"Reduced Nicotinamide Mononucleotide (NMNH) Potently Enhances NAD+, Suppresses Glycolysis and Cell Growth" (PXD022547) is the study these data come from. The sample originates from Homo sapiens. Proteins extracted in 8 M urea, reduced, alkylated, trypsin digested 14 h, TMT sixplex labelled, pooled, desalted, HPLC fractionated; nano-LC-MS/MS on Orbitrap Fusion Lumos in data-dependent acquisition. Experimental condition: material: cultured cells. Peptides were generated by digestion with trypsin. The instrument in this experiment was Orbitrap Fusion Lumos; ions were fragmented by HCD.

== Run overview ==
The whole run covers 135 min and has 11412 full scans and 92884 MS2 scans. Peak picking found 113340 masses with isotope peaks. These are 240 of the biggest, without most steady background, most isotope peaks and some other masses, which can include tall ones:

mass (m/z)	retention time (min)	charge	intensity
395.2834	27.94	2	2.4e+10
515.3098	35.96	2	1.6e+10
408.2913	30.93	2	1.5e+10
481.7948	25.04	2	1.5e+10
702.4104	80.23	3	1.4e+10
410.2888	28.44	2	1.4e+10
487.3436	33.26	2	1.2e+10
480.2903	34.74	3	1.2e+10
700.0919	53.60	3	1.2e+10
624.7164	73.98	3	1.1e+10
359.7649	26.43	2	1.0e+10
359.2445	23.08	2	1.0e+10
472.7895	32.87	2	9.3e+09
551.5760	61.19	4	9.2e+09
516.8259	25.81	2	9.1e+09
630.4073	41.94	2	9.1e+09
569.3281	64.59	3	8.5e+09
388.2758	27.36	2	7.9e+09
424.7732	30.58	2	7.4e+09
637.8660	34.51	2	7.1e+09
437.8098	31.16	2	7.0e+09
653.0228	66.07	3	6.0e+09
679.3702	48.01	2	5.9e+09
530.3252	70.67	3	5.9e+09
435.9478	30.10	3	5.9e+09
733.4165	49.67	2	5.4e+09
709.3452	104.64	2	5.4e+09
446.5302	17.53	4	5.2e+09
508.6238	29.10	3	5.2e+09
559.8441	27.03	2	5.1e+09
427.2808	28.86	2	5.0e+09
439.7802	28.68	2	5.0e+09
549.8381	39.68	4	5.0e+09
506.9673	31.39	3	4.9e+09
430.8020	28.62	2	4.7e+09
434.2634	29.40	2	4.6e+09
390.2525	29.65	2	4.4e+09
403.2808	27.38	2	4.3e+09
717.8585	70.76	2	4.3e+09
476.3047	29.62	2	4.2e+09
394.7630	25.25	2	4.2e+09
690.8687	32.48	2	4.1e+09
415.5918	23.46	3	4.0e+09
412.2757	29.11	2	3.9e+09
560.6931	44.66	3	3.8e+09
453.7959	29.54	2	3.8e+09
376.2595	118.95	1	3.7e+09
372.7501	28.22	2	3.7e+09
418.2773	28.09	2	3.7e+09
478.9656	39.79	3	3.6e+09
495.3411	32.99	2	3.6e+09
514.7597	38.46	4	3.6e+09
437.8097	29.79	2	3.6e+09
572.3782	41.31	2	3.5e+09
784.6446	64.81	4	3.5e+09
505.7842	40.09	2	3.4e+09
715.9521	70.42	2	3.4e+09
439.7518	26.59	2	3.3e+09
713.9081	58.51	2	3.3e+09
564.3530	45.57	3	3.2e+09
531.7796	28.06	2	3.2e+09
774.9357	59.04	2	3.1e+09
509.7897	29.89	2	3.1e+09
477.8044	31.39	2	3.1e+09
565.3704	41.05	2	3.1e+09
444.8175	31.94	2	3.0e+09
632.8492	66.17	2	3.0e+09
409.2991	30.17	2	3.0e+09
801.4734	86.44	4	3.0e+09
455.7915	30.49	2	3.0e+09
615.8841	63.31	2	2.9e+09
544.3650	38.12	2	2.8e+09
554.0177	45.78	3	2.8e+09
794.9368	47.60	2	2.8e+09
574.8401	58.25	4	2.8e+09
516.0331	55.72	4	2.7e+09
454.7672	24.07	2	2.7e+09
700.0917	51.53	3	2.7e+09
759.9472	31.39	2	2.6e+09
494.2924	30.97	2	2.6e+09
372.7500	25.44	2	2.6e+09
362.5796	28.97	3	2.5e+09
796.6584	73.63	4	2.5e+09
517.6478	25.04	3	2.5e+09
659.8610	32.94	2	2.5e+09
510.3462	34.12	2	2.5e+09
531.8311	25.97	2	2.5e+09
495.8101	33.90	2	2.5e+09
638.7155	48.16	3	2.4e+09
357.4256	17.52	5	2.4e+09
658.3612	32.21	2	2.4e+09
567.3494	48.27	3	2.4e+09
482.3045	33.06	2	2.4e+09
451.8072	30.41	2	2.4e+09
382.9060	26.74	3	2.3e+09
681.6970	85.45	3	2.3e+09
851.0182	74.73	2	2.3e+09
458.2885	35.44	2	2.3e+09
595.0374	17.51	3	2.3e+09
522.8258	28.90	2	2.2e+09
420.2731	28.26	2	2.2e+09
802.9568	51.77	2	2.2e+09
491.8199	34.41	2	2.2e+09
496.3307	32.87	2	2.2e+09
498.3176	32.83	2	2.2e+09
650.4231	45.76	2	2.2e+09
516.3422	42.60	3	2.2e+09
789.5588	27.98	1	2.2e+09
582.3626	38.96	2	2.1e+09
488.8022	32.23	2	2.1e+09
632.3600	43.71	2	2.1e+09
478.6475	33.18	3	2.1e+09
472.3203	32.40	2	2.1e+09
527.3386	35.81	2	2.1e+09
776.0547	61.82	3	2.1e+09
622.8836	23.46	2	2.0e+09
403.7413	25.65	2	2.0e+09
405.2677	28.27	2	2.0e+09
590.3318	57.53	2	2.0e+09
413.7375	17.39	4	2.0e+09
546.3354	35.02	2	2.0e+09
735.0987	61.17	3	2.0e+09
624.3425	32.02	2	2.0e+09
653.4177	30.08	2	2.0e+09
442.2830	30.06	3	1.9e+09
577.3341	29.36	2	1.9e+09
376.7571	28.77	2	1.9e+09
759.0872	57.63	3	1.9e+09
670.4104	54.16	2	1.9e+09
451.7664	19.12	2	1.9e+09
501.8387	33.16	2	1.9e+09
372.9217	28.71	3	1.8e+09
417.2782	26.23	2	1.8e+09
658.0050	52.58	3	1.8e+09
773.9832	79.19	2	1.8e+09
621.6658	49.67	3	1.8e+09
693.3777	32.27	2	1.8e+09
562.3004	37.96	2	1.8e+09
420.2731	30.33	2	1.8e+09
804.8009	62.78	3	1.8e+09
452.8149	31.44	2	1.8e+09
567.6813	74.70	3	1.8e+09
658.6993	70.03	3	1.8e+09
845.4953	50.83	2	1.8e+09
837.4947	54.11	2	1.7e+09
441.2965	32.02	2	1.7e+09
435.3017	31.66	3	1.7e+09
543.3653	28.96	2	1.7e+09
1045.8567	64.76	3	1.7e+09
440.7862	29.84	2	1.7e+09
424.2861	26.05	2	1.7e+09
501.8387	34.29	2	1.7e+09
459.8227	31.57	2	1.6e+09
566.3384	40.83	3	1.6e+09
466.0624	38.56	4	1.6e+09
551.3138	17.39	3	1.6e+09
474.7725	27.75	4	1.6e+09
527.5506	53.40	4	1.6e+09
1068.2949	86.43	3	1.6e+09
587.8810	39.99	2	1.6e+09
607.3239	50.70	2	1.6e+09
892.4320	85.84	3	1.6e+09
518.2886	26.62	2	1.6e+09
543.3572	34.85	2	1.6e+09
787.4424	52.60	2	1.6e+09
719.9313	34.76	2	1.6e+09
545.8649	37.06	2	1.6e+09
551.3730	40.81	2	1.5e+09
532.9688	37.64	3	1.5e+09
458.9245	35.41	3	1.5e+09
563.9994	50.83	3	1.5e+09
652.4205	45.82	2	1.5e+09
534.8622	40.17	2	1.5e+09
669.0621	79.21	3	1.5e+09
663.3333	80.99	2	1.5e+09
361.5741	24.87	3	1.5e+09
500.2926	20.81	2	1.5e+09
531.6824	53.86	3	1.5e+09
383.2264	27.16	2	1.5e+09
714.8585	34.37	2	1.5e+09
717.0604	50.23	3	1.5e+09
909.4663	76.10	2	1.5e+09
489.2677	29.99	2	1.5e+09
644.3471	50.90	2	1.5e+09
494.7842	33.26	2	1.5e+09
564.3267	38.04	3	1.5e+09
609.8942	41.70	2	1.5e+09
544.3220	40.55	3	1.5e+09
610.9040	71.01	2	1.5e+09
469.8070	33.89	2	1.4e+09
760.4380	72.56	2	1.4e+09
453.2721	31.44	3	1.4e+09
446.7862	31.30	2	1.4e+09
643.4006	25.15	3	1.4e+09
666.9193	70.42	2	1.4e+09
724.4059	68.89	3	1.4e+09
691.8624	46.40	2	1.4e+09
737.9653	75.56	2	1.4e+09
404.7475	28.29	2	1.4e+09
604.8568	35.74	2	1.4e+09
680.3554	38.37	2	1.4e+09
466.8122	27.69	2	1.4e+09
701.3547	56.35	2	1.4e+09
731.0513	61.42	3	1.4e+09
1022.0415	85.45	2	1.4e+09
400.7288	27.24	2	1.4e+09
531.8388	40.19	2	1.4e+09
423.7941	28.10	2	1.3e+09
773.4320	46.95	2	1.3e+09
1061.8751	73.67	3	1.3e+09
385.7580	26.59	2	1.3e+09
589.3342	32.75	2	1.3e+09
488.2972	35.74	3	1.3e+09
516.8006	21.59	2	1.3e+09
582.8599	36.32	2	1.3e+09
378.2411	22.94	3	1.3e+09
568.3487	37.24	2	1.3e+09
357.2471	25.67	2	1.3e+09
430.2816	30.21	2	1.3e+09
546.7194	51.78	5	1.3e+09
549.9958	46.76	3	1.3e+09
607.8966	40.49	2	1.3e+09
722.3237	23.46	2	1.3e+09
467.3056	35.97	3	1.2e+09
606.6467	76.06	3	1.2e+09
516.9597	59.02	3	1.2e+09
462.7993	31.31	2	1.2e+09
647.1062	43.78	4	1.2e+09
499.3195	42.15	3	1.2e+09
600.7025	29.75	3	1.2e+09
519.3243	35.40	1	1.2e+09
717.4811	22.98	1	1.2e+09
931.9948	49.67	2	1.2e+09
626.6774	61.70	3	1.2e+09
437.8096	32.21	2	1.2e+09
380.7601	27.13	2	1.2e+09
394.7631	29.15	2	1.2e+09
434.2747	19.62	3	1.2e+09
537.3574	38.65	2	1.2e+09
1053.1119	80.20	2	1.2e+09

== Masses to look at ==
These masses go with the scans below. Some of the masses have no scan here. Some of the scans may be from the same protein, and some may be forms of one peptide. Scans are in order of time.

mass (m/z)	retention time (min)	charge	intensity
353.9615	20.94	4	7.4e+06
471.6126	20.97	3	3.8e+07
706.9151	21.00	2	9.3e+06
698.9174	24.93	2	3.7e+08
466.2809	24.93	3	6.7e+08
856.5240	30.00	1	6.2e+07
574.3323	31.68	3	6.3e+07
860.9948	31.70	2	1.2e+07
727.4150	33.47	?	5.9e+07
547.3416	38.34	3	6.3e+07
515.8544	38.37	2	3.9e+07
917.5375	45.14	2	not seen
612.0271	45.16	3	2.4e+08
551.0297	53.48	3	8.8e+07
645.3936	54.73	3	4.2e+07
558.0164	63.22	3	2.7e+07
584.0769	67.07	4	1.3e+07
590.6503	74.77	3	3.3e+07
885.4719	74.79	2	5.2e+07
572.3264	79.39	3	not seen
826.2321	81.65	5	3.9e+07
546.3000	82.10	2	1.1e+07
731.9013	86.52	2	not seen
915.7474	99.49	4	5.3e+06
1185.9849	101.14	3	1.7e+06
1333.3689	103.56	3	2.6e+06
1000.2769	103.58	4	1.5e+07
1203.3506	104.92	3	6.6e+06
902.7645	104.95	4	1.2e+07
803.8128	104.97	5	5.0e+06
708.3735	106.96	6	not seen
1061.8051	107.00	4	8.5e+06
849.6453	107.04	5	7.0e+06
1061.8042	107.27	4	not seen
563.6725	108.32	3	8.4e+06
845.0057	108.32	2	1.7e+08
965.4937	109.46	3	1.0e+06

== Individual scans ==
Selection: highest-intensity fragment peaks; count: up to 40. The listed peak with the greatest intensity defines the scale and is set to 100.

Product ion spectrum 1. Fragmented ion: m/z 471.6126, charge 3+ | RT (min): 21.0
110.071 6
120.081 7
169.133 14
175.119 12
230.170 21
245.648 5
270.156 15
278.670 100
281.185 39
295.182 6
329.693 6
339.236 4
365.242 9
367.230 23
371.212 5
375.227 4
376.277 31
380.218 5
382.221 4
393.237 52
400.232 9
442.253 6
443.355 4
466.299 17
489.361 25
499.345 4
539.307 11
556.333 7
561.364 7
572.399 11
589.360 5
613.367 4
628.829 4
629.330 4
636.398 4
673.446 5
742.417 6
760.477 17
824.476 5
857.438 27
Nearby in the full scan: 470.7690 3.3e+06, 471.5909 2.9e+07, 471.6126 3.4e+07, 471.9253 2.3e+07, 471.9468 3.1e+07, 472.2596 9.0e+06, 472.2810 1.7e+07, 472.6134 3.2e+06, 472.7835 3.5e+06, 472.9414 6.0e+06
Assigned peaks: y1 = 376.277, y2 = 489.361, y3 = 636.398, y5 = 824.476, b3 = 393.237, b4^2 = 245.648, b5 = 589.360, b5^2 = 295.182, y3-CH4SO = 572.399, y4-CH4SO = 673.446, y5-CH4SO = 760.477, b2-NH3^2 = 120.081, b3-H2O = 375.227, b6-H2O^2 = 329.693, b7-H2O^2 = 380.218, a3 = 365.242, a5 = 561.364, Imm-H = 110.071, tag ion = 230.170
Peptide candidates:
1. RVHPVSTM(ox)IK(tmt)	0.99
Protein: L-lactate dehydrogenase A chain (LDHA, P00338)

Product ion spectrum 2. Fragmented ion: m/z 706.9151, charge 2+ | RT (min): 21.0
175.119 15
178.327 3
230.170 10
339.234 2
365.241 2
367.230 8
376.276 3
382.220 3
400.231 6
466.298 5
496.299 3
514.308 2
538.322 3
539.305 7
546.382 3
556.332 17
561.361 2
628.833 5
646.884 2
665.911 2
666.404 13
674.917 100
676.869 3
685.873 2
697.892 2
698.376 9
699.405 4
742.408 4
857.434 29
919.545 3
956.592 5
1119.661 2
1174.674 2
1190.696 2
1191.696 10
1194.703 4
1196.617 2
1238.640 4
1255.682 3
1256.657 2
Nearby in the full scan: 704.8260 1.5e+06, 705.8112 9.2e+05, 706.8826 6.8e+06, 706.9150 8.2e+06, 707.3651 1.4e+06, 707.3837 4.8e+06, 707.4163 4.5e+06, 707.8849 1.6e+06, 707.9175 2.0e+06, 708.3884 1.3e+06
Assigned peaks: no ion series assigned
Peptide candidates: unknown

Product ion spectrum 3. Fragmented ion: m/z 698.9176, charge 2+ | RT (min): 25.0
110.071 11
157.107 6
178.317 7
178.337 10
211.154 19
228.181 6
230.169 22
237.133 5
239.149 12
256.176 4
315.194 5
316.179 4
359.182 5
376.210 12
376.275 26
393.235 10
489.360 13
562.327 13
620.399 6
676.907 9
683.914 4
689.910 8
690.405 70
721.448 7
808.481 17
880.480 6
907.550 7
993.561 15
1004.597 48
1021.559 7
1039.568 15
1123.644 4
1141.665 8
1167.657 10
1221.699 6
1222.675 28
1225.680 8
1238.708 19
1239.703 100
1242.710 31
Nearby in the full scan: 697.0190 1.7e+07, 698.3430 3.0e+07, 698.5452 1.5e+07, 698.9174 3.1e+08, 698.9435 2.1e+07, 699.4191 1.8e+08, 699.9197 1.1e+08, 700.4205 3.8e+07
Against scan 1, the neutral mass is about 16.00 Da lighter. The peaks in common include scan 1's b3, y1 and y2. Moved by the same mass: that scan's y3 to 620.399, y5 to 808.481.
Assigned peaks: y1 = 376.275, y2 = 489.360, y3 = 620.399, y4 = 721.448, y5 = 808.481, y6 = 907.550, y7 = 1004.597, y8 = 1141.665, b2 = 256.176, b3 = 393.235, b9 = 1021.559, y8-H2O = 1123.644, y8-H2O^2 = 562.327, b2-NH3 = 239.149, b3-NH3 = 376.210, a2 = 228.181, a9 = 993.561, precursor-H2O^2 = 689.910, precursor-NH3^2 = 690.405, internal VH = 237.133, Imm-H = 110.071, tag ion = 230.169
Peptide candidates:
1. RVHPVSTMIK(tmt)	0.99
Protein: L-lactate dehydrogenase A chain (LDHA, P00338)

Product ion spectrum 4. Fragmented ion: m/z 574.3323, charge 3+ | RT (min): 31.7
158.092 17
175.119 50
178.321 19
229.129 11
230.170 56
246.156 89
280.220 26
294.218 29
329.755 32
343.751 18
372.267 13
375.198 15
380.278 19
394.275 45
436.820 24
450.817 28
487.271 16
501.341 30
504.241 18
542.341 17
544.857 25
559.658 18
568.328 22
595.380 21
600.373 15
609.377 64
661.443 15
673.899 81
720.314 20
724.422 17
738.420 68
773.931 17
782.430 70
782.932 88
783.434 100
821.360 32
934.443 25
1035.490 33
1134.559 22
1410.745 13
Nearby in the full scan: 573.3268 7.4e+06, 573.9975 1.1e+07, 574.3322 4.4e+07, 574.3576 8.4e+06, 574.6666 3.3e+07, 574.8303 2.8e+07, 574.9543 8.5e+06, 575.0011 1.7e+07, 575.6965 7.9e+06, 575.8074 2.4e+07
Assigned peaks: y1 = 175.119, y2 = 246.156, y3 = 375.198, y4 = 504.241, y6 = 720.314, y7 = 821.360, y8 = 934.443, y9 = 1035.490, y10 = 1134.559, b1^2 = 294.218, b2^2 = 343.751, b3^2 = 394.275, b4^2 = 450.817, b5^2 = 501.341, b6^2 = 544.857, b7^2 = 609.377, b8^2 = 673.899, b9^2 = 738.420, b10^2 = 773.931, y1-NH3 = 158.092, y2-NH3 = 229.129, b7-H2O^2 = 600.373, precursor-H2O^3 = 568.328, tag ion = 230.170
Peptide candidates:
1. (tmt)-K(tmt)VTLTSEEEAR	0.99
Protein: L-lactate dehydrogenase A chain (LDHA, P00338)

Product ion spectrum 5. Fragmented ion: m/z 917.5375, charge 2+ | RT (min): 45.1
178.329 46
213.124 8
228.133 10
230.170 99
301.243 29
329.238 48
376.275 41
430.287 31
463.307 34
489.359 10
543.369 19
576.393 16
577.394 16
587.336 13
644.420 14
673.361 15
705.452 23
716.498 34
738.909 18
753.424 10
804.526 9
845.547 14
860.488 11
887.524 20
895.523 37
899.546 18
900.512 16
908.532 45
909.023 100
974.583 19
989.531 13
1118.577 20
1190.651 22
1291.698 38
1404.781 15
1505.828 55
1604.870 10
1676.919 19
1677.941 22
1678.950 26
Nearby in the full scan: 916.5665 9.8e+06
Assigned peaks: y1 = 376.275, y2 = 489.359, y4 = 716.498, y5 = 845.547, y6 = 974.583, y8 = 1190.651, y9 = 1291.698, y10 = 1404.781, y11 = 1505.828, y11^2 = 753.424, b1 = 329.238, b2 = 430.287, b3 = 543.369, b4 = 644.420, b6 = 860.488, b7 = 989.531, b8 = 1118.577, b10^2 = 673.361, a1 = 301.243, precursor-H2O^2 = 908.532, precursor-NH3^2 = 909.023, tag ion = 230.170
Peptide candidates:
1. (tmt)-VTLTSEEEARLK(tmt)	0.99
Protein: L-lactate dehydrogenase A chain (LDHA, P00338)

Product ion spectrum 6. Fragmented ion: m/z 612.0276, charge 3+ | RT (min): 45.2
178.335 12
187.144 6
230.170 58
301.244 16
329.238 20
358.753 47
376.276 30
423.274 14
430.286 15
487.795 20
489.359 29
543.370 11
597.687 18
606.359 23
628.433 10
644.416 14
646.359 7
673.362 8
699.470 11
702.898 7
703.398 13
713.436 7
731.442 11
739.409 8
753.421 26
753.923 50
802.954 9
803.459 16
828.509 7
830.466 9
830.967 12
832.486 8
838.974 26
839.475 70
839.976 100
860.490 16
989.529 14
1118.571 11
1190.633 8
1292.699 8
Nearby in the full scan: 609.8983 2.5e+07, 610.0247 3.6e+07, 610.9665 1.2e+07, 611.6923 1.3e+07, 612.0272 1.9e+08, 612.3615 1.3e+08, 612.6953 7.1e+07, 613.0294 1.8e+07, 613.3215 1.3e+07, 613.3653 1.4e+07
The same neutral mass as scan 5, at another charge and at about the same time. Shared peaks include scan 5's b4, b6, b7, b8, b10^2, y1, y2 and y11^2.
Assigned peaks: y1 = 376.276, y2 = 489.359, y4^2 = 358.753, y5^2 = 423.274, y6^2 = 487.795, y9^2 = 646.359, y10^2 = 702.898, y11^2 = 753.421, b1 = 329.238, b2 = 430.286, b3 = 543.370, b4 = 644.416, b6 = 860.490, b7 = 989.529, b8 = 1118.571, b10^2 = 673.362, y3-NH3 = 628.433, y4-NH3 = 699.470, y5-NH3 = 828.509, b5-H2O = 713.436, a1 = 301.244, tag ion = 230.170
Peptide candidates:
1. (tmt)-VTLTSEEEARLK(tmt)	0.99
Protein: L-lactate dehydrogenase A chain (LDHA, P00338)

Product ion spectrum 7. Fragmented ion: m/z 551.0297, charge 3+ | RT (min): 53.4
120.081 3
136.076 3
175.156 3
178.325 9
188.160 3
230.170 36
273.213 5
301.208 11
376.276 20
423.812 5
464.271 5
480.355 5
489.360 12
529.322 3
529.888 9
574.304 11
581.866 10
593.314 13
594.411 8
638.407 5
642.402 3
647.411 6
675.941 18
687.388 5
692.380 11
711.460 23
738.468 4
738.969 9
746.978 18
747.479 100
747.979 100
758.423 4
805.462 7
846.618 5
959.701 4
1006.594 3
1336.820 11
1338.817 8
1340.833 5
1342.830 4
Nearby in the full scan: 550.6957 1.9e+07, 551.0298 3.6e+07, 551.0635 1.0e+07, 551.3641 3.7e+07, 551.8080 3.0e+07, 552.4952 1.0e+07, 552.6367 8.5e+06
Assigned peaks: y1 = 376.276, y2 = 489.360, y3 = 846.618, y3^2 = 423.812, y4 = 959.701, y4^2 = 480.355, y5^2 = 529.888, y6^2 = 594.411, y7^2 = 675.941, b1 = 301.208, b2 = 464.271, b3 = 593.314, b4 = 692.380, b5 = 805.462, b6^2 = 581.866, b7^2 = 638.407, a1 = 273.213, Imm-Y = 136.076, tag ion = 230.170
Peptide candidates:
1. (tmt)-AYEVIK(tmt)LK(tmt)	0.99
Protein: L-lactate dehydrogenase A chain (LDHA, P00338) (or a close relative)

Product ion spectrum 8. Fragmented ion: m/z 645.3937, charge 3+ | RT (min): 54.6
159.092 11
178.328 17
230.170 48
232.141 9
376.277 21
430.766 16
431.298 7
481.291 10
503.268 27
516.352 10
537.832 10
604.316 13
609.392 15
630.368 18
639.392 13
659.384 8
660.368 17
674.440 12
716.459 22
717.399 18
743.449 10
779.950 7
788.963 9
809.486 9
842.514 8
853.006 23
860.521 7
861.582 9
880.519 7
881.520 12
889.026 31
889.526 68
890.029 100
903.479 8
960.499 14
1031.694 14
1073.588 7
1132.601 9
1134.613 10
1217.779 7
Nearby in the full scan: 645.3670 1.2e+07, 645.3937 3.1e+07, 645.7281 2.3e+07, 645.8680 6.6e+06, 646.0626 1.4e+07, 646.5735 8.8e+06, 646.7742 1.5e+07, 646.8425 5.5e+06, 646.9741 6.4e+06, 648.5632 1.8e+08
Assigned peaks: y1 = 376.277, y4 = 674.440, b4 = 860.521, b4^2 = 430.766, b5^2 = 481.291, b6^2 = 537.832, b8^2 = 659.384, b10^2 = 779.950, b4-H2O = 842.514, precursor-H2O^3 = 639.392, Imm-W = 159.092, tag ion = 230.170
Peptide candidates:
1. (tmt)-K(tmt)SADTLWGIQK(tmt)	0.99
Protein: L-lactate dehydrogenase A chain (LDHA, P00338)

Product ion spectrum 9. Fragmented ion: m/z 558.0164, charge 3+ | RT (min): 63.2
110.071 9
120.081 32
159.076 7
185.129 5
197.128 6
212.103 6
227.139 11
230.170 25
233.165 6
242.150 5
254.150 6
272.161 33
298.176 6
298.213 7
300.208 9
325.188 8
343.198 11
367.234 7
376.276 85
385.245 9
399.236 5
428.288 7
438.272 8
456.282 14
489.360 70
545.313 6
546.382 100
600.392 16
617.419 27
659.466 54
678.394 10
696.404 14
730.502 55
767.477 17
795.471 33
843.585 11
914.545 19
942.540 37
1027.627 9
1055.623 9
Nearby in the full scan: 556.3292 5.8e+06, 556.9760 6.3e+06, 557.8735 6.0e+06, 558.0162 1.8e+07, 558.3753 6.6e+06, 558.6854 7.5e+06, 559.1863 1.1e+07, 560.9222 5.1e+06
Assigned peaks: y1 = 376.276, y2 = 489.360, y3 = 617.419, y4 = 730.502, b3 = 399.236, b6 = 696.404, b7 = 795.471, b8 = 942.540, b9 = 1055.623, y3-NH3 = 600.392, b6-H2O = 678.394, a7 = 767.477, a8 = 914.545, a9 = 1027.627, internal PV = 197.128, internal LQ = 242.150, internal PVT = 298.176, Imm-F = 120.081, tag ion = 230.170
Peptide candidates:
1. IERPVTVFLQLK(tmt)	0.99
Protein: Nuclear factor NF-kappa-B p100 subunit (NFKB2, Q00653)

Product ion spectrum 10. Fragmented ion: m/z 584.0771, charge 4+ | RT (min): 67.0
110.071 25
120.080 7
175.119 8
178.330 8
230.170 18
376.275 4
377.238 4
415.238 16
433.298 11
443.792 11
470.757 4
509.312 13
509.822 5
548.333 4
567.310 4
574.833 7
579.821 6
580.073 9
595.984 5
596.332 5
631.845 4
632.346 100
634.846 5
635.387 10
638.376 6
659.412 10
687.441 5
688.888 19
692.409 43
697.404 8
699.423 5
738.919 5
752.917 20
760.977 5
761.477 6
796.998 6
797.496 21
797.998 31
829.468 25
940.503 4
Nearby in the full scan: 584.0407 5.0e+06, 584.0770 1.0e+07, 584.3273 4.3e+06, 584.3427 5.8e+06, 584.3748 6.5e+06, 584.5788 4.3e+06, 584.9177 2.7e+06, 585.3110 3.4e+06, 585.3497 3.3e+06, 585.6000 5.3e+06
Assigned peaks: y1 = 175.119, y5 = 635.387, y6 = 692.409, y7 = 829.468, y7^2 = 415.238, b4^2 = 443.792, b5^2 = 509.312, b6^2 = 574.833, b7^2 = 632.346, b8^2 = 688.888, b9^2 = 752.917, b12^3 = 595.984, y8-NH3 = 940.503, y8-NH3^2 = 470.757, precursor-NH3^4 = 579.821, Imm-H = 110.071, Imm-F = 120.080, tag ion = 230.170, precursor-NH3^4 iso1 = 580.073
Peptide candidates:
1. (tmt)-LK(tmt)GEMMDLQHGSLFLR	0.99
Protein: L-lactate dehydrogenase A chain (LDHA, P00338)

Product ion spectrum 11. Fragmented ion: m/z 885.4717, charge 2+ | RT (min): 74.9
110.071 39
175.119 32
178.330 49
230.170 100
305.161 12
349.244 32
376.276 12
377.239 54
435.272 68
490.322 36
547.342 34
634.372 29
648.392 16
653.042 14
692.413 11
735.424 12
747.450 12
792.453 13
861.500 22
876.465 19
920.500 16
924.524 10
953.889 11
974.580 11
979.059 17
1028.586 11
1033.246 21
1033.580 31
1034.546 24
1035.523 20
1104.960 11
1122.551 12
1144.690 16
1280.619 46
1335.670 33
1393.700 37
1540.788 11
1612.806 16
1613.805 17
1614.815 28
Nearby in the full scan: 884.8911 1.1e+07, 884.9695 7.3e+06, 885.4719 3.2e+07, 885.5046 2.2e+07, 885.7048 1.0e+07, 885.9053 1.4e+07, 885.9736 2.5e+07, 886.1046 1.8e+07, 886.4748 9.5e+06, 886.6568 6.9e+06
Assigned peaks: y1 = 175.119, y3 = 435.272, y9 = 1035.523, y10 = 1122.551, y12 = 1280.619, y13 = 1393.700, b1 = 377.239, b2 = 490.322, b3 = 547.342, b4 = 648.392, b5 = 735.424, b6 = 792.453, b7 = 920.500, b8 = 1034.546, b11 = 1335.670, y2-NH3 = 305.161, a1 = 349.244, precursor-H2O^2 = 876.465, tag ion = 230.170
Peptide candidates:
1. (tmt)-FLGTSGQNVSDIFR	0.99
Protein: DNA polymerase delta subunit 2 (POLD2, P49005)

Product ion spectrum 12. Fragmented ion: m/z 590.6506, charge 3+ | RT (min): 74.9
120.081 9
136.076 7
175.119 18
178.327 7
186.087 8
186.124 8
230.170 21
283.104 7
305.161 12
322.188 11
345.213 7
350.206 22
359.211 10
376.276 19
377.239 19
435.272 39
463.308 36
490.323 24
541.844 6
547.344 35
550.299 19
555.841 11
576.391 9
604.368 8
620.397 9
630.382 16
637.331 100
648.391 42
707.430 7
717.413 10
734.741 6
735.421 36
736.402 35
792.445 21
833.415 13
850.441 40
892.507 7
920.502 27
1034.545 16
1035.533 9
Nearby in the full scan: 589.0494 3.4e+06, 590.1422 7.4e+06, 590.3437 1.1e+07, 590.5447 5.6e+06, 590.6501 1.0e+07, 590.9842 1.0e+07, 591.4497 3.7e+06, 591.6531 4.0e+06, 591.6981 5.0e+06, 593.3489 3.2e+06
Same neutral mass as scan 11, in a different charge state and at about the same time. The peaks in common include that scan's b3, b4, b5, b6, b7, b8, y1 and y3.
Assigned peaks: y1 = 175.119, y2 = 322.188, y3 = 435.272, y4 = 550.299, y5 = 637.331, y6 = 736.402, y7 = 850.441, b1 = 377.239, b2 = 490.323, b3 = 547.344, b4 = 648.391, b5 = 735.421, b6 = 792.445, b7 = 920.502, b8 = 1034.545, y2-NH3 = 305.161, y7-NH3 = 833.415, b4-H2O = 630.382, b5-H2O = 717.413, a4 = 620.397, a5 = 707.430, a7 = 892.507, internal GQ = 186.087, Imm-F = 120.081, tag ion = 230.170
Peptide candidates:
1. (tmt)-FLGTSGQNVSDIFR	0.99
Protein: DNA polymerase delta subunit 2 (POLD2, P49005)

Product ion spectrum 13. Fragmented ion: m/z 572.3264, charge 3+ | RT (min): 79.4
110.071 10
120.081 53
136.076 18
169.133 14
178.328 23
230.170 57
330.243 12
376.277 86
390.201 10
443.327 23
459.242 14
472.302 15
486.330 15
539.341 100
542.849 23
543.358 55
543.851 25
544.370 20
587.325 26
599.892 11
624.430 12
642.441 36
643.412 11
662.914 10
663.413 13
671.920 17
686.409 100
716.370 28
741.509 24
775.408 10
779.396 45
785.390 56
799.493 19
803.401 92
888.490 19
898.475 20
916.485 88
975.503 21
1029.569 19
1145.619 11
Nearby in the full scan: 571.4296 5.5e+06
Assigned peaks: y1 = 376.277, y2 = 539.341, y3 = 686.409, y4 = 799.493, b2 = 472.302, b3 = 587.325, b4 = 716.370, b5 = 803.401, b6 = 916.485, b7 = 1029.569, b5-H2O = 785.390, b6-H2O = 898.475, a5 = 775.408, a6 = 888.490, Imm-F = 120.081, Imm-Y = 136.076, tag ion = 230.170
Peptide candidates:
1. (tmt)-EIDESLIFYK(tmt)	0.99
Protein: Mesothelin (MSLN, Q13421)

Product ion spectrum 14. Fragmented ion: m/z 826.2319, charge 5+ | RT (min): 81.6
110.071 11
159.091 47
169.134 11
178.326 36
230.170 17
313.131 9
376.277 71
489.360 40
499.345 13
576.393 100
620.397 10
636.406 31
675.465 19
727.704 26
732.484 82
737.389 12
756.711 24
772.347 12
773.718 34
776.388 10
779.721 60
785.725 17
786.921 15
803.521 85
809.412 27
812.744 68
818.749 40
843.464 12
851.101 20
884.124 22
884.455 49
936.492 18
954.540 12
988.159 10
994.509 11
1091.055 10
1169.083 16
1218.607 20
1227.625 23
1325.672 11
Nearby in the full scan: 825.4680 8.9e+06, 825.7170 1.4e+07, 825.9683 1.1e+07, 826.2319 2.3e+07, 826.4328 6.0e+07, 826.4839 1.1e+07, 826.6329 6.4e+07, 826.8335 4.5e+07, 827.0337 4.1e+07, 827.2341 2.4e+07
Assigned peaks: y1 = 376.277, y2 = 489.360, y3 = 576.393, y4 = 675.465, y5 = 732.484, y6 = 803.521, b3 = 499.345, b4 = 636.406, b11^2 = 737.389, b12^2 = 786.921, b13^2 = 843.464, b15^2 = 936.492, b18^2 = 1091.055, b18^3 = 727.704, b19^3 = 756.711, b20^3 = 785.725, b21^2 = 1227.625, b21^3 = 818.749, b22^3 = 851.101, b23^2 = 1325.672, b23^3 = 884.124, b20-H2O^2 = 1169.083, b21-H2O^2 = 1218.607, Imm-H = 110.071, Imm-W = 159.091, tag ion = 230.170, b23^3 iso1 = 884.455
Peptide candidates:
1. (tmt)-LGVHPLSC(cam)HGWVLGEHGDSSVPVWSGMNVAGVSLK(tmt)	0.99
Protein: L-lactate dehydrogenase A chain (LDHA, P00338)

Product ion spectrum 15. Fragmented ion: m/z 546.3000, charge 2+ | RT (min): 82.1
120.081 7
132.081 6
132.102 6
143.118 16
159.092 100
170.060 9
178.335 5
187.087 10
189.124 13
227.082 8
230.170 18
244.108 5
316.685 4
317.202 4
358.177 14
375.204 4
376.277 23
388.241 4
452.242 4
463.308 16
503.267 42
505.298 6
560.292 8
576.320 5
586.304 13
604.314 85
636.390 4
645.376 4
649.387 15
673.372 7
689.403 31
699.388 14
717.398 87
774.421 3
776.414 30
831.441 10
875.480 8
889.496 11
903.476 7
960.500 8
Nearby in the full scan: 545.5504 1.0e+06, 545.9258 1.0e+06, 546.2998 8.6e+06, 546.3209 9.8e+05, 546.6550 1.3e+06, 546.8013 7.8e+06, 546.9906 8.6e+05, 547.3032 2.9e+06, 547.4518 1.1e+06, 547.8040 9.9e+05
Assigned peaks: y1 = 132.102, y2 = 189.124, y3 = 375.204, b1 = 317.202, b2 = 388.241, b3 = 503.267, b4 = 604.314, b5 = 717.398, b6 = 903.476, b7 = 960.500, b4-H2O = 586.304, b5-H2O = 699.388, a4 = 576.320, a5 = 689.403, a6 = 875.480, internal WG = 244.108, Imm-W = 159.092, tag ion = 230.170
Peptide candidates:
1. (tmt)-SADTLWGI	0.99
Protein: L-lactate dehydrogenase A chain (LDHA, P00338)

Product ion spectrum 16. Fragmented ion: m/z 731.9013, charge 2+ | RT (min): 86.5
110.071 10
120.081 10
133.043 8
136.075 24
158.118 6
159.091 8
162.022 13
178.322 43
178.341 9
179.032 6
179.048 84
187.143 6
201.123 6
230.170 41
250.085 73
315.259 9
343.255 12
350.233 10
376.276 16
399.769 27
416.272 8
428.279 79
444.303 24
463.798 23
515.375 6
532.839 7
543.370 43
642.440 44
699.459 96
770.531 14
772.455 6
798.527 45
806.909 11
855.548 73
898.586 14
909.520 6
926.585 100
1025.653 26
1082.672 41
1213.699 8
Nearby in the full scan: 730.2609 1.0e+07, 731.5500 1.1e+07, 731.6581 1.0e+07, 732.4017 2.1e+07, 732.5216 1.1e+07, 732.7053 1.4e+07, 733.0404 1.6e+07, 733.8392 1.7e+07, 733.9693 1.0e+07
Assigned peaks: y1 = 179.048, y2 = 250.085, b1 = 343.255, b2 = 444.303, b3 = 543.370, b4 = 642.440, b5 = 699.459, b6 = 798.527, b7 = 855.548, b8 = 926.585, b9 = 1025.653, b10 = 1082.672, a1 = 315.259, a3 = 515.375, a6 = 770.531, a8 = 898.586, internal TV = 201.123, Imm-C(cam) = 133.043, tag ion = 230.170
Peptide candidates:
1. (tmt)-ITVVGVGAVGMAC(cam)	0.99
Protein: L-lactate dehydrogenase A chain (LDHA, P00338)

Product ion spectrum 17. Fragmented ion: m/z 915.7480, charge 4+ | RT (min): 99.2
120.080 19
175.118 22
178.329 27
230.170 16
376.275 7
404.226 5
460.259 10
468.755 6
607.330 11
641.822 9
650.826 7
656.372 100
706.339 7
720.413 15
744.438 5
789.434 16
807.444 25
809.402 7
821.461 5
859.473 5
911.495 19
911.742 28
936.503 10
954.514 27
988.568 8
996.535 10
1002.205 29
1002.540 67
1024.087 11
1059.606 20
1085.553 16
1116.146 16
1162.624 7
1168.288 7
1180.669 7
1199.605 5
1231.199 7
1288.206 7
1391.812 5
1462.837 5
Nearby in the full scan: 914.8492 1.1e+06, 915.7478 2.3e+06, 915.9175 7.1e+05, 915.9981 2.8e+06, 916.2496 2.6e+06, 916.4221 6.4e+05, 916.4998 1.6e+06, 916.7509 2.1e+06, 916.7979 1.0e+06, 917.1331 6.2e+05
Assigned peaks: y1 = 175.118, y6 = 656.372, y13^2 = 988.568, y14^2 = 1024.087, y15^2 = 1059.606, y16^2 = 1116.146, y16^3 = 744.438, y17^2 = 1180.669, y18^2 = 1231.199, y19^2 = 1288.206, b2 = 460.259, b3 = 607.330, b4 = 720.413, b5 = 807.444, b6 = 954.514, b7 = 1085.553, b8 = 1199.605, b20^3 = 1002.205, b25^3 = 1162.624, b5-H2O = 789.434, b6-H2O = 936.503, precursor-NH3^4 = 911.495, Imm-F = 120.080, tag ion = 230.170, precursor-NH3^4 iso1 = 911.742, b20^3 iso1 = 1002.540
Peptide candidates:
1. (tmt)-TEFLSFMNTELAAFTK(tmt)NQK(tmt)DPGVLDR	0.99
Protein: Protein S100-A11 (S100A11, P31949)

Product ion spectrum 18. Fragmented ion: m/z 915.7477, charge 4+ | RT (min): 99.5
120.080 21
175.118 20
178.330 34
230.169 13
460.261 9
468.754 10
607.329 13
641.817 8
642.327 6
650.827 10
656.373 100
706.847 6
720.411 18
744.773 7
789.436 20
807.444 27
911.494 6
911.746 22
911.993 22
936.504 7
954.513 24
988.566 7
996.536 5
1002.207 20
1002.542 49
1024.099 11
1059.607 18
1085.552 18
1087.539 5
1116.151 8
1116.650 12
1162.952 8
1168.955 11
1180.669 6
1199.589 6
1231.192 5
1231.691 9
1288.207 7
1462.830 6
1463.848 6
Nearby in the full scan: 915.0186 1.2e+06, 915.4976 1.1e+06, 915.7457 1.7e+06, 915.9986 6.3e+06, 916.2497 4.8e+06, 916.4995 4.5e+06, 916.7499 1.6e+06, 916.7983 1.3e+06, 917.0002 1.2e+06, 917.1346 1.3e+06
The same precursor as scan 17 and at about the same time. Shared peaks include scan 17's y1, y6, y13^2, y15^2, y16^2, y17^2, y18^2 and y19^2.
Assigned peaks: y1 = 175.118, y6 = 656.373, y13^2 = 988.566, y15^2 = 1059.607, y16^2 = 1116.151, y17^2 = 1180.669, y18^2 = 1231.192, y19^2 = 1288.207, b2 = 460.261, b3 = 607.329, b4 = 720.411, b5 = 807.444, b6 = 954.513, b7 = 1085.552, b8 = 1199.589, b20^3 = 1002.207, b5-H2O = 789.436, b6-H2O = 936.504, precursor-NH3^4 = 911.494, Imm-F = 120.080, tag ion = 230.169, precursor-NH3^4 iso1 = 911.746, precursor-NH3^4 iso2 = 911.993, b20^3 iso1 = 1002.542, y16^2 iso1 = 1116.650, y18^2 iso1 = 1231.691
Peptide candidates:
1. (tmt)-TEFLSFMNTELAAFTK(tmt)NQK(tmt)DPGVLDR	0.99
Protein: Protein S100-A11 (S100A11, P31949)

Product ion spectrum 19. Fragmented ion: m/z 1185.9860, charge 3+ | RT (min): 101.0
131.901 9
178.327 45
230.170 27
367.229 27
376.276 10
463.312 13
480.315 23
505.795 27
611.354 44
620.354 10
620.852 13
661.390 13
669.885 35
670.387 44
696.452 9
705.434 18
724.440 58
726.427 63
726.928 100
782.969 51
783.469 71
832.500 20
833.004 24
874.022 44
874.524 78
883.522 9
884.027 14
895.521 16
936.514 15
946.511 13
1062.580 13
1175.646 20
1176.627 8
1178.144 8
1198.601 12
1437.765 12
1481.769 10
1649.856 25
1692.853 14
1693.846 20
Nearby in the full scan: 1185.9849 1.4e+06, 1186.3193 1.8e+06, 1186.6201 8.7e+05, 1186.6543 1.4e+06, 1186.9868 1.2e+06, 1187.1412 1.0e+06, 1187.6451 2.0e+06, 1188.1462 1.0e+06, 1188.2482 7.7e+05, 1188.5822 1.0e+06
Assigned peaks: y8 = 946.511, y15 = 1692.853, b7^2 = 505.795, b9^2 = 620.354, b10^2 = 669.885, b11^2 = 726.427, b12^2 = 782.969, b13^2 = 832.500, b9-H2O^2 = 611.354, b14-H2O^2 = 874.022, b14-NH3^2 = 874.524, tag ion = 230.170, b9^2 iso1 = 620.852, b10^2 iso1 = 670.387, b11^2 iso1 = 726.928, b12^2 iso1 = 783.469, b13^2 iso1 = 833.004, y15 iso1 = 1693.846
Peptide candidates:
1. (tmt)-IIRGPEDQTVLLVTVPDFSATQTAC(cam)LVNLR	0.90
Protein: DNA polymerase delta subunit 2 (POLD2, P49005)

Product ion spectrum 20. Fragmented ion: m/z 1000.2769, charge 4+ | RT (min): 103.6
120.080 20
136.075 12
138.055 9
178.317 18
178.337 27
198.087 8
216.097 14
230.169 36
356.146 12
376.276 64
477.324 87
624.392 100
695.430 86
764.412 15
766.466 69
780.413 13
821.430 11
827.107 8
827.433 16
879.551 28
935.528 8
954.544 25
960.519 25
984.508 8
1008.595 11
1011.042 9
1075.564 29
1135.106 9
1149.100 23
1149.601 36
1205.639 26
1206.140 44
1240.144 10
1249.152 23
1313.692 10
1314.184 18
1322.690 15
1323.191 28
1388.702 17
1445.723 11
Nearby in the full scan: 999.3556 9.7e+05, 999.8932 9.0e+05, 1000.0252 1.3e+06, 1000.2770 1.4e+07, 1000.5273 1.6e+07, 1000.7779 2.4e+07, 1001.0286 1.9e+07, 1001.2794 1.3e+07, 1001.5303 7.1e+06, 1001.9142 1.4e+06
Assigned peaks: y1 = 376.276, y2 = 477.324, y3 = 624.392, y4 = 695.430, y5 = 766.466, y6 = 879.551, y7 = 1008.595, b5 = 764.412, b6 = 821.430, b7 = 984.508, b13^2 = 960.519, b14^2 = 1011.042, b15^2 = 1075.564, b16^2 = 1149.100, b17^2 = 1205.639, b18^2 = 1249.152, b19^2 = 1322.690, b18-H2O^2 = 1240.144, b19-H2O^2 = 1313.692, b19-NH3^2 = 1314.184, internal NT-H2O = 198.087, internal NT = 216.097, Imm-F = 120.080, Imm-Y = 136.075, tag ion = 230.169, b16^2 iso1 = 1149.601, b17^2 iso1 = 1206.140, b19^2 iso1 = 1323.191
Peptide candidates:
1. YAGK(tmt)DGYNYTLSK(tmt)TEFLSFMNTELAAFTK(tmt)	0.99
Protein: Protein S100-A11 (S100A11, P31949)

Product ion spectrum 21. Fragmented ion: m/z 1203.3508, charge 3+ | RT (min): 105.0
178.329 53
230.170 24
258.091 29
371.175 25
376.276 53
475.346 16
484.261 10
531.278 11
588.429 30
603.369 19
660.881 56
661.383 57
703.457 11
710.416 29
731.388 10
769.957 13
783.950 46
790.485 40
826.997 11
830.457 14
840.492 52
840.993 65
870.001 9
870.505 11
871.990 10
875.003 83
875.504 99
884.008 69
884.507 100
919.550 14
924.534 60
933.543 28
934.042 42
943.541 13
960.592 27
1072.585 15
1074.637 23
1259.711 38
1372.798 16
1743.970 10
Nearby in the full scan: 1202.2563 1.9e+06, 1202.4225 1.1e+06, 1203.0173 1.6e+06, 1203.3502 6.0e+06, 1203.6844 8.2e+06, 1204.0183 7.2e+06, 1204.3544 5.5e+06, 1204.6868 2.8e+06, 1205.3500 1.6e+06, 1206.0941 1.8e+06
Assigned peaks: y1 = 376.276, y2 = 475.346, y3 = 588.429, y4 = 703.457, y5 = 790.485, y7 = 960.592, y8 = 1074.637, y10 = 1259.711, y11 = 1372.798, y14^2 = 871.990, b7^2 = 603.369, b8^2 = 660.881, b9^2 = 710.416, b10^2 = 783.950, b11^2 = 840.492, b12^2 = 884.008, b13^2 = 933.543, b12-H2O^2 = 875.003, b13-H2O^2 = 924.534, internal PC(cam) = 258.091, internal PC(cam)I = 371.175, internal PC(cam)IL = 484.261, tag ion = 230.170, b8^2 iso1 = 661.383, b11^2 iso1 = 840.993, b12-H2O^2 iso1 = 875.504, b12^2 iso1 = 884.507, b13^2 iso1 = 934.042
Peptide candidates:
1. (tmt)-GLYGIK(tmt)DDVFLSVPC(cam)ILGQNGISDLVK(tmt)	0.99
Protein: L-lactate dehydrogenase A chain (LDHA, P00338)

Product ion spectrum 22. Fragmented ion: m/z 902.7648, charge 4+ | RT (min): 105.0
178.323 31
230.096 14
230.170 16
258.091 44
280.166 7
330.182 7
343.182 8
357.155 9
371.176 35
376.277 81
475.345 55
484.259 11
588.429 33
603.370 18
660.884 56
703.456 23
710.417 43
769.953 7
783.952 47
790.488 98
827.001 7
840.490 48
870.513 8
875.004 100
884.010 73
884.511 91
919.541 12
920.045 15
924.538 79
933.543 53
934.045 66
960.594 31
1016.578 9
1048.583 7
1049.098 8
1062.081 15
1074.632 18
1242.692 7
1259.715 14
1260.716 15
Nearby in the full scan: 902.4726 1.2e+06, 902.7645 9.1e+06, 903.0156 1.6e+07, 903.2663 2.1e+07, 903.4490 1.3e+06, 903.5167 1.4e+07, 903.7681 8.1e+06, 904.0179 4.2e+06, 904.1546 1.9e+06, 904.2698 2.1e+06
Same neutral mass as scan 21, in a different charge state and at about the same time. Recurring here: that scan's y1, y2, y3, y4, y5, y7, y8 and y10.
Assigned peaks: y1 = 376.277, y2 = 475.345, y3 = 588.429, y4 = 703.456, y5 = 790.488, y7 = 960.594, y8 = 1074.632, y10 = 1259.715, b7^2 = 603.370, b8^2 = 660.884, b9^2 = 710.417, b10^2 = 783.952, b11^2 = 840.490, b12^2 = 884.010, b13^2 = 933.543, b15^2 = 1062.081, y10-NH3 = 1242.692, b12-H2O^2 = 875.004, b13-H2O^2 = 924.538, internal PC(cam)-CO = 230.096, internal PC(cam) = 258.091, internal GQNG = 357.155, internal PC(cam)I = 371.176, internal PC(cam)IL = 484.259, tag ion = 230.170, b12^2 iso1 = 884.511, b13^2 iso1 = 934.045, y10 iso1 = 1260.716
Peptide candidates:
1. (tmt)-GLYGIK(tmt)DDVFLSVPC(cam)ILGQNGISDLVK(tmt)	0.99
Protein: L-lactate dehydrogenase A chain (LDHA, P00338)

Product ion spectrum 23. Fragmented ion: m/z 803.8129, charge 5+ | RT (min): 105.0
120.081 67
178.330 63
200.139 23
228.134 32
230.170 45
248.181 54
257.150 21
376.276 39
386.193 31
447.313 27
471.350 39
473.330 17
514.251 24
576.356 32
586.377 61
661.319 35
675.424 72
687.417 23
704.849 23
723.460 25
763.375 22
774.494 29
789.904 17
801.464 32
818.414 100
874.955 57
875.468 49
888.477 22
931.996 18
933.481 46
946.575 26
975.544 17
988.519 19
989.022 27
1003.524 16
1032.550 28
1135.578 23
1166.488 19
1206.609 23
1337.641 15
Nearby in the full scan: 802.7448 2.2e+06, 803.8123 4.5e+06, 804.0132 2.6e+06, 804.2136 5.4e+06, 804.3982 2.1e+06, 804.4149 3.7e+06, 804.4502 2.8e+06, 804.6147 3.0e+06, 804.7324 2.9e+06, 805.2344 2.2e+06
Assigned peaks: y1 = 376.276, y4 = 723.460, y6 = 975.544, y7 = 1135.578, y8 = 1206.609, y9 = 1337.641, y10^2 = 704.849, y12^2 = 789.904, y13^2 = 818.414, y14^2 = 874.955, y16^2 = 988.519, b2 = 471.350, b3 = 586.377, b4 = 687.417, b5 = 801.464, b7 = 1003.524, internal LN-CO = 200.139, internal LN = 228.134, Imm-F = 120.081, tag ion = 230.170, y16^2 iso1 = 989.022
Peptide candidates:
1. K(tmt)LDTNSDGQLDFSEFLNLIGGLAMAC(cam)HDSFLK(tmt)	0.99
Protein: Protein S100-A11 (S100A11, P31949)

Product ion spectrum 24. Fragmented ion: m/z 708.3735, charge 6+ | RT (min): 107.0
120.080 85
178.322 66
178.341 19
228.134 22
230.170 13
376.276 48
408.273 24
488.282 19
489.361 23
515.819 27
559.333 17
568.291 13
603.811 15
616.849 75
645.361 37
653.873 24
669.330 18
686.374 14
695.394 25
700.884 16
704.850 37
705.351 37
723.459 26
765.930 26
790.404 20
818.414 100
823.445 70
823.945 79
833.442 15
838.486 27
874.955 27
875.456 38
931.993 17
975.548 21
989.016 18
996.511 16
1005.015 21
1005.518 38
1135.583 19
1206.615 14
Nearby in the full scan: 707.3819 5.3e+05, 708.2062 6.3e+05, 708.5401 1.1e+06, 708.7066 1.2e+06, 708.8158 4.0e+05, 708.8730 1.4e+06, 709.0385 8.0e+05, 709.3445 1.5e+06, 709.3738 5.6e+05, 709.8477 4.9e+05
Assigned peaks: y1 = 376.276, y2 = 489.361, y4 = 723.459, y5 = 838.486, y6 = 975.548, y6^2 = 488.282, y7 = 1135.583, y7^2 = 568.291, y8 = 1206.615, y8^2 = 603.811, y9^2 = 669.330, y10^2 = 704.850, y13^2 = 818.414, y14^2 = 874.955, b3^2 = 408.273, b5^2 = 515.819, b6^2 = 559.333, b7^2 = 616.849, b8^2 = 645.361, b10^2 = 765.930, b11^2 = 823.445, b14^2 = 1005.015, b14-NH3^2 = 996.511, internal LN = 228.134, Imm-F = 120.080, tag ion = 230.170, y10^2 iso1 = 705.351, b11^2 iso1 = 823.945, y14^2 iso1 = 875.456, b14^2 iso1 = 1005.518
Peptide candidates:
1. (tmt)-K(tmt)LDTNSDGQLDFSEFLNLIGGLAMAC(cam)HDSFLK(tmt) picked at isotope +1	0.95
Protein: Protein S100-A11 (S100A11, P31949)

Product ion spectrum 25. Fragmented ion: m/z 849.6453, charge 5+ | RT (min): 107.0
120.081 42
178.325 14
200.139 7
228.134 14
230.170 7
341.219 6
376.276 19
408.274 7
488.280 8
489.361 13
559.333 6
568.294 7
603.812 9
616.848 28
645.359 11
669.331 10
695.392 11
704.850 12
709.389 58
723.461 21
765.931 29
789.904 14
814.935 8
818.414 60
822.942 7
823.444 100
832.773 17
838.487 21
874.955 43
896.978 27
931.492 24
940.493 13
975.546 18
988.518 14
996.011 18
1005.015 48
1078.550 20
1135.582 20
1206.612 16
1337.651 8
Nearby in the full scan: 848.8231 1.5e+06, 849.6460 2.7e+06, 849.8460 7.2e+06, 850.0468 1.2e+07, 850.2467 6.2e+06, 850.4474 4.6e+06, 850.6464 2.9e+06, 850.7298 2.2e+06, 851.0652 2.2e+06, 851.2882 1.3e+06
Against scan 23, the neutral mass is about 229.16 Da heavier. The peaks in common include that scan's y7, y8, y9, y10^2, y12^2, y13^2, y14^2 and y16^2.
Assigned peaks: y1 = 376.276, y2 = 489.361, y4 = 723.461, y5 = 838.487, y6 = 975.546, y6^2 = 488.280, y7 = 1135.582, y7^2 = 568.294, y8 = 1206.612, y8^2 = 603.812, y9 = 1337.651, y9^2 = 669.331, y10^2 = 704.850, y12^2 = 789.904, y13^2 = 818.414, y14^2 = 874.955, y15^2 = 931.492, y16^2 = 988.518, b3^2 = 408.274, b6^2 = 559.333, b7^2 = 616.848, b8^2 = 645.359, b9^2 = 709.389, b10^2 = 765.931, b11^2 = 823.444, b12^2 = 896.978, b13^2 = 940.493, b14^2 = 1005.015, b15^2 = 1078.550, b11-NH3^2 = 814.935, b14-H2O^2 = 996.011, internal LN-CO = 200.139, internal LN = 228.134, internal LNL = 341.219, Imm-F = 120.081, tag ion = 230.170
Peptide candidates:
1. (tmt)-K(tmt)LDTNSDGQLDFSEFLNLIGGLAMAC(cam)HDSFLK(tmt)	0.99
Protein: Protein S100-A11 (S100A11, P31949)

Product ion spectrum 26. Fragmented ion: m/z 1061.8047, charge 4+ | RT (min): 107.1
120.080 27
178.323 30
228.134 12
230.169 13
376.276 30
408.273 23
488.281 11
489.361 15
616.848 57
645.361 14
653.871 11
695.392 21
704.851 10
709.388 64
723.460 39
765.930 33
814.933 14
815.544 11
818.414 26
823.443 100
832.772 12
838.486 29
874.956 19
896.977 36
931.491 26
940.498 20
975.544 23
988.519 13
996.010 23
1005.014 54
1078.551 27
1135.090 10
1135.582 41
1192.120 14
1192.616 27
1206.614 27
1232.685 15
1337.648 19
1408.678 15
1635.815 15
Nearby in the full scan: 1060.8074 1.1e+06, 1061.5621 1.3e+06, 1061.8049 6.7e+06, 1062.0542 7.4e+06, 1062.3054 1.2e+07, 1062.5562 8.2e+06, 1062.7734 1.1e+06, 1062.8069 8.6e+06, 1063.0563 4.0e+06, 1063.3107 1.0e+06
Same neutral mass as scan 25, in a different charge state and at about the same time. Shared peaks include scan 25's y7, y8, y9, y10^2, y13^2, y14^2, y15^2 and y16^2.
Assigned peaks: y1 = 376.276, y2 = 489.361, y4 = 723.460, y5 = 838.486, y6 = 975.544, y6^2 = 488.281, y7 = 1135.582, y8 = 1206.614, y9 = 1337.648, y10^2 = 704.851, y13 = 1635.815, y13^2 = 818.414, y14^2 = 874.956, y15^2 = 931.491, y16^2 = 988.519, b3 = 815.544, b3^2 = 408.273, b7 = 1232.685, b7^2 = 616.848, b8^2 = 645.361, b9^2 = 709.388, b10^2 = 765.930, b11^2 = 823.443, b12^2 = 896.977, b13^2 = 940.498, b14^2 = 1005.014, b15^2 = 1078.551, b16^2 = 1135.090, b17^2 = 1192.120, b11-NH3^2 = 814.933, b14-H2O^2 = 996.010, internal LN = 228.134, Imm-F = 120.080, tag ion = 230.169, b17^2 iso1 = 1192.616
Peptide candidates:
1. (tmt)-K(tmt)LDTNSDGQLDFSEFLNLIGGLAMAC(cam)HDSFLK(tmt)	0.99
Protein: Protein S100-A11 (S100A11, P31949)

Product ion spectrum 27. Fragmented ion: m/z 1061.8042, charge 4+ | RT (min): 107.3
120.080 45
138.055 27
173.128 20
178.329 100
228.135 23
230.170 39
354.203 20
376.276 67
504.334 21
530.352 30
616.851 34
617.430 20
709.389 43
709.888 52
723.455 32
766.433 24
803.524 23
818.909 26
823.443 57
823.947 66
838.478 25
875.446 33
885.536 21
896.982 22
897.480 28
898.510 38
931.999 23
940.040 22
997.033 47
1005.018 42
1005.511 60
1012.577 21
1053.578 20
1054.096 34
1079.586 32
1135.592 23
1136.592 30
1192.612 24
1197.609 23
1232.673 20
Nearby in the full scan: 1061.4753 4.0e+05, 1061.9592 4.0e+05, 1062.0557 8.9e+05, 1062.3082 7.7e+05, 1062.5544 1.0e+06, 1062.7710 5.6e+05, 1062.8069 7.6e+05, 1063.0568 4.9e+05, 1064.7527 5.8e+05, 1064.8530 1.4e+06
Same precursor as scan 26 and at about the same time. Recurring here: scan 26's b9^2, b11^2, b12^2, b14^2, y1, y4, y5 and y7.
Assigned peaks: y1 = 376.276, y4 = 723.455, y5 = 838.478, y7 = 1135.592, b7 = 1232.673, b7^2 = 616.851, b9^2 = 709.389, b11^2 = 823.443, b12^2 = 896.982, b14^2 = 1005.018, internal IGG = 228.135, Imm-F = 120.080, tag ion = 230.170, b9^2 iso1 = 709.888, b11^2 iso1 = 823.947, b12^2 iso1 = 897.480, b14^2 iso1 = 1005.511, y7 iso1 = 1136.592
Peptide candidates:
1. (tmt)-K(tmt)LDTNSDGQLDFSEFLNLIGGLAMAC(cam)HDSFLK(tmt)	0.90
Protein: Protein S100-A11 (S100A11, P31949)

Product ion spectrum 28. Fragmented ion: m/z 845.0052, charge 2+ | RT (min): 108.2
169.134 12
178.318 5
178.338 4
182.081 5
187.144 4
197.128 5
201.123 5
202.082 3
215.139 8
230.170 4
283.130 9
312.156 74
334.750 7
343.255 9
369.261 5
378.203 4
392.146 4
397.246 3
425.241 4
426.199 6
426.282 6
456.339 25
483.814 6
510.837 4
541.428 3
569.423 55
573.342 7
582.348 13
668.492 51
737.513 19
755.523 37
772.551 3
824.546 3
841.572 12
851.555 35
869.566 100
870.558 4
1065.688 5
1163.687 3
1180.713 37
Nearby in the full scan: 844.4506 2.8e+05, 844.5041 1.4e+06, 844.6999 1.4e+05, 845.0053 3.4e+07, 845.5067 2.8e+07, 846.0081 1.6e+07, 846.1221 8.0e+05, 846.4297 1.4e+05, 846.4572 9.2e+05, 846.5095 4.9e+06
Assigned peaks: y1 = 182.081, y2 = 283.130, b1 = 343.255, b2 = 456.339, b3 = 569.423, b4 = 668.492, b5 = 755.523, b6 = 869.566, b8 = 1065.688, b9 = 1180.713, y3-H2O = 378.203, b5-H2O = 737.513, b6-H2O = 851.555, b9-NH3 = 1163.687, a3 = 541.428, a6 = 841.572, internal PV-CO = 169.134, internal LT-CO = 187.144, internal PV = 197.128, internal SN = 202.082, internal LT = 215.139, internal PVD = 312.156, internal PVDI = 425.241, internal NPVD = 426.199, tag ion = 230.170
Peptide candidates:
1. (tmt)-LLIVSNPVDILTY	0.80
2. (tmt)-LIIVSNPVDILTY	0.15
Leucine and isoleucine cannot be told apart here.
Protein: L-lactate dehydrogenase A chain (LDHA, P00338) (or a close relative)

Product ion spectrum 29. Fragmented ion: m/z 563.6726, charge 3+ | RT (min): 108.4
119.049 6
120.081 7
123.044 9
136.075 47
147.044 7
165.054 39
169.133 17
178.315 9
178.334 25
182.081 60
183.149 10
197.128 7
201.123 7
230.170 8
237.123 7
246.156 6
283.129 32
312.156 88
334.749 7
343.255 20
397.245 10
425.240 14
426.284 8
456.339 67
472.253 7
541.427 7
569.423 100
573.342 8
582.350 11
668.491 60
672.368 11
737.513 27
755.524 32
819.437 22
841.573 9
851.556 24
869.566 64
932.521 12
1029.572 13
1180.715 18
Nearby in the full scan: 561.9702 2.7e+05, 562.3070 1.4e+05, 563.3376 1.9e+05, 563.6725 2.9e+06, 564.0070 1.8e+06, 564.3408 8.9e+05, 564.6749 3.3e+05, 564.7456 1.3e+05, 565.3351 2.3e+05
Assigned peaks: y1 = 182.081, y2 = 283.129, b1 = 343.255, b2 = 456.339, b3 = 569.423, b4 = 668.491, b5 = 755.524, b6 = 869.566, b9 = 1180.715, b5-H2O = 737.513, b6-H2O = 851.556, a3 = 541.427, a6 = 841.573, internal PV-CO = 169.133, internal PV = 197.128, internal PVD = 312.156, internal PVDI = 425.240, Imm-Y = 136.075, tag ion = 230.170
Peptide candidates:
1. (tmt)-LLIVSNPVDILTY	0.80
2. (tmt)-LIIVSNPVDILTY	0.15
Leucine and isoleucine cannot be told apart here.
Protein: L-lactate dehydrogenase A chain (LDHA, P00338) (or a close relative)

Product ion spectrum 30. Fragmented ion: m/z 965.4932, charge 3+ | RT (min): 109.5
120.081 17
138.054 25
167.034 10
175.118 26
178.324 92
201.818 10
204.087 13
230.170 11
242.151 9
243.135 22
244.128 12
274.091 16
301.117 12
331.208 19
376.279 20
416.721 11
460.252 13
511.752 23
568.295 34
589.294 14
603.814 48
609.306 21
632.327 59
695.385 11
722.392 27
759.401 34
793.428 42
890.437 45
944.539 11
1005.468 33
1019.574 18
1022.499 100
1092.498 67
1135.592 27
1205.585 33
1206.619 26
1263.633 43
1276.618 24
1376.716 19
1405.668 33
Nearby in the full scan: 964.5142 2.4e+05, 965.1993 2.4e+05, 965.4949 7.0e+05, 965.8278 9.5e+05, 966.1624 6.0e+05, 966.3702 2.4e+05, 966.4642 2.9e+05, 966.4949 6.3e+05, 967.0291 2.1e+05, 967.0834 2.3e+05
Assigned peaks: y1 = 175.118, y3 = 331.208, y4 = 460.252, y5 = 589.294, y7 = 759.401, y8 = 890.437, y9 = 1005.468, y10 = 1092.498, y11 = 1205.585, y12 = 1276.618, y13 = 1405.668, b3 = 609.306, b4 = 722.392, b5 = 793.428, b8 = 1022.499, b9 = 1135.592, b10 = 1206.619, b11 = 1263.633, b12 = 1376.716, internal LAG = 242.151, internal EL = 243.135, tag ion = 230.170
Peptide candidates:
1. (tmt)-SYELAGGDLAGLLEALSDMGLEEGVR	0.99
Protein: Nuclear factor NF-kappa-B p100 subunit (NFKB2, Q00653)

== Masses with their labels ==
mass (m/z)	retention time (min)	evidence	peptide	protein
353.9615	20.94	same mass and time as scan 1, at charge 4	RVHPVSTM(ox)IK(tmt)	LDHA
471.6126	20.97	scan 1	RVHPVSTM(ox)IK(tmt)	LDHA
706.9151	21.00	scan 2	unknown	-
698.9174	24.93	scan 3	RVHPVSTMIK(tmt)	LDHA
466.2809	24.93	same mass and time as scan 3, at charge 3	RVHPVSTMIK(tmt)	LDHA
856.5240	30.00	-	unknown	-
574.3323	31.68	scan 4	(tmt)-K(tmt)VTLTSEEEAR	LDHA
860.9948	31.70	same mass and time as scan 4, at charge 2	(tmt)-K(tmt)VTLTSEEEAR	LDHA
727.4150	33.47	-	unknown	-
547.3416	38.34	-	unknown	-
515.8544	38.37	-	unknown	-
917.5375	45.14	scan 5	(tmt)-VTLTSEEEARLK(tmt)	LDHA
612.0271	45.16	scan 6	(tmt)-VTLTSEEEARLK(tmt)	LDHA
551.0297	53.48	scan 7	(tmt)-AYEVIK(tmt)LK(tmt)	LDHA (or a close relative)
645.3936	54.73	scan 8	(tmt)-K(tmt)SADTLWGIQK(tmt)	LDHA
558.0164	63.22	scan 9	IERPVTVFLQLK(tmt)	NFKB2
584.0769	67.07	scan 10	(tmt)-LK(tmt)GEMMDLQHGSLFLR	LDHA
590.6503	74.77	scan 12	(tmt)-FLGTSGQNVSDIFR	POLD2
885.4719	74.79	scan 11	(tmt)-FLGTSGQNVSDIFR	POLD2
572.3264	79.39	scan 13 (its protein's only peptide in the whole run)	(tmt)-EIDESLIFYK(tmt)	MSLN (rests on one peptide)
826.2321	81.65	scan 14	(tmt)-LGVHPLSC(cam)HGWVLGEHGDSSVPVWSGMNVAGVSLK(tmt)	LDHA
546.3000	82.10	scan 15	(tmt)-SADTLWGI	LDHA
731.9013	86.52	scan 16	(tmt)-ITVVGVGAVGMAC(cam)	LDHA
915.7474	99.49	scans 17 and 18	(tmt)-TEFLSFMNTELAAFTK(tmt)NQK(tmt)DPGVLDR	S100A11
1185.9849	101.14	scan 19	(tmt)-IIRGPEDQTVLLVTVPDFSATQTAC(cam)LVNLR	POLD2
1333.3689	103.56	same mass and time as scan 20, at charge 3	YAGK(tmt)DGYNYTLSK(tmt)TEFLSFMNTELAAFTK(tmt)	S100A11
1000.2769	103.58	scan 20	YAGK(tmt)DGYNYTLSK(tmt)TEFLSFMNTELAAFTK(tmt)	S100A11
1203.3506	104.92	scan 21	(tmt)-GLYGIK(tmt)DDVFLSVPC(cam)ILGQNGISDLVK(tmt)	LDHA
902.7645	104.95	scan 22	(tmt)-GLYGIK(tmt)DDVFLSVPC(cam)ILGQNGISDLVK(tmt)	LDHA
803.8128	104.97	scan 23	K(tmt)LDTNSDGQLDFSEFLNLIGGLAMAC(cam)HDSFLK(tmt)	S100A11
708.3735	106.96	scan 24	(tmt)-K(tmt)LDTNSDGQLDFSEFLNLIGGLAMAC(cam)HDSFLK(tmt) picked at isotope +1	S100A11
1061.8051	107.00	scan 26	(tmt)-K(tmt)LDTNSDGQLDFSEFLNLIGGLAMAC(cam)HDSFLK(tmt)	S100A11
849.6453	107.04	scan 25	(tmt)-K(tmt)LDTNSDGQLDFSEFLNLIGGLAMAC(cam)HDSFLK(tmt)	S100A11
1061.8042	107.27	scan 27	(tmt)-K(tmt)LDTNSDGQLDFSEFLNLIGGLAMAC(cam)HDSFLK(tmt)	S100A11
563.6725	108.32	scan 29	(tmt)-LLIVSNPVDILTY (I or L uncertain)	LDHA (or a close relative)
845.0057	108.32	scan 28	(tmt)-LLIVSNPVDILTY (I or L uncertain)	LDHA (or a close relative)
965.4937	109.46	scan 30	(tmt)-SYELAGGDLAGLLEALSDMGLEEGVR	NFKB2

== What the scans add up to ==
- Scans 1, 3, 4, 5, 6, 7, 8, 10, 14, 15, 16, 21, 22, 28 and 29: 11 peptides of L-lactate dehydrogenase A chain (LDHA, P00338). These scans cover residues 23-35, 58-73, 133-145, 178-212, 238-245 and 269-328 of its 332 residues. 2 of the peptides could also come from a close relative.
- Scans 9 and 30: 2 peptides of Nuclear factor NF-kappa-B p100 subunit (NFKB2, Q00653). These scans cover residues 299-310 and 820-845 of its 900 residues.
- Scans 11, 12 and 19: 2 peptides of DNA polymerase delta subunit 2 (POLD2, P49005). These scans cover residues 341-354 and 414-443 of its 469 residues.
- Scans 17, 18, 20, 23, 24, 25, 26 and 27: 3 peptides of Protein S100-A11 (S100A11, P31949). These scans cover residues 24-62 and 66-97 of its 105 residues.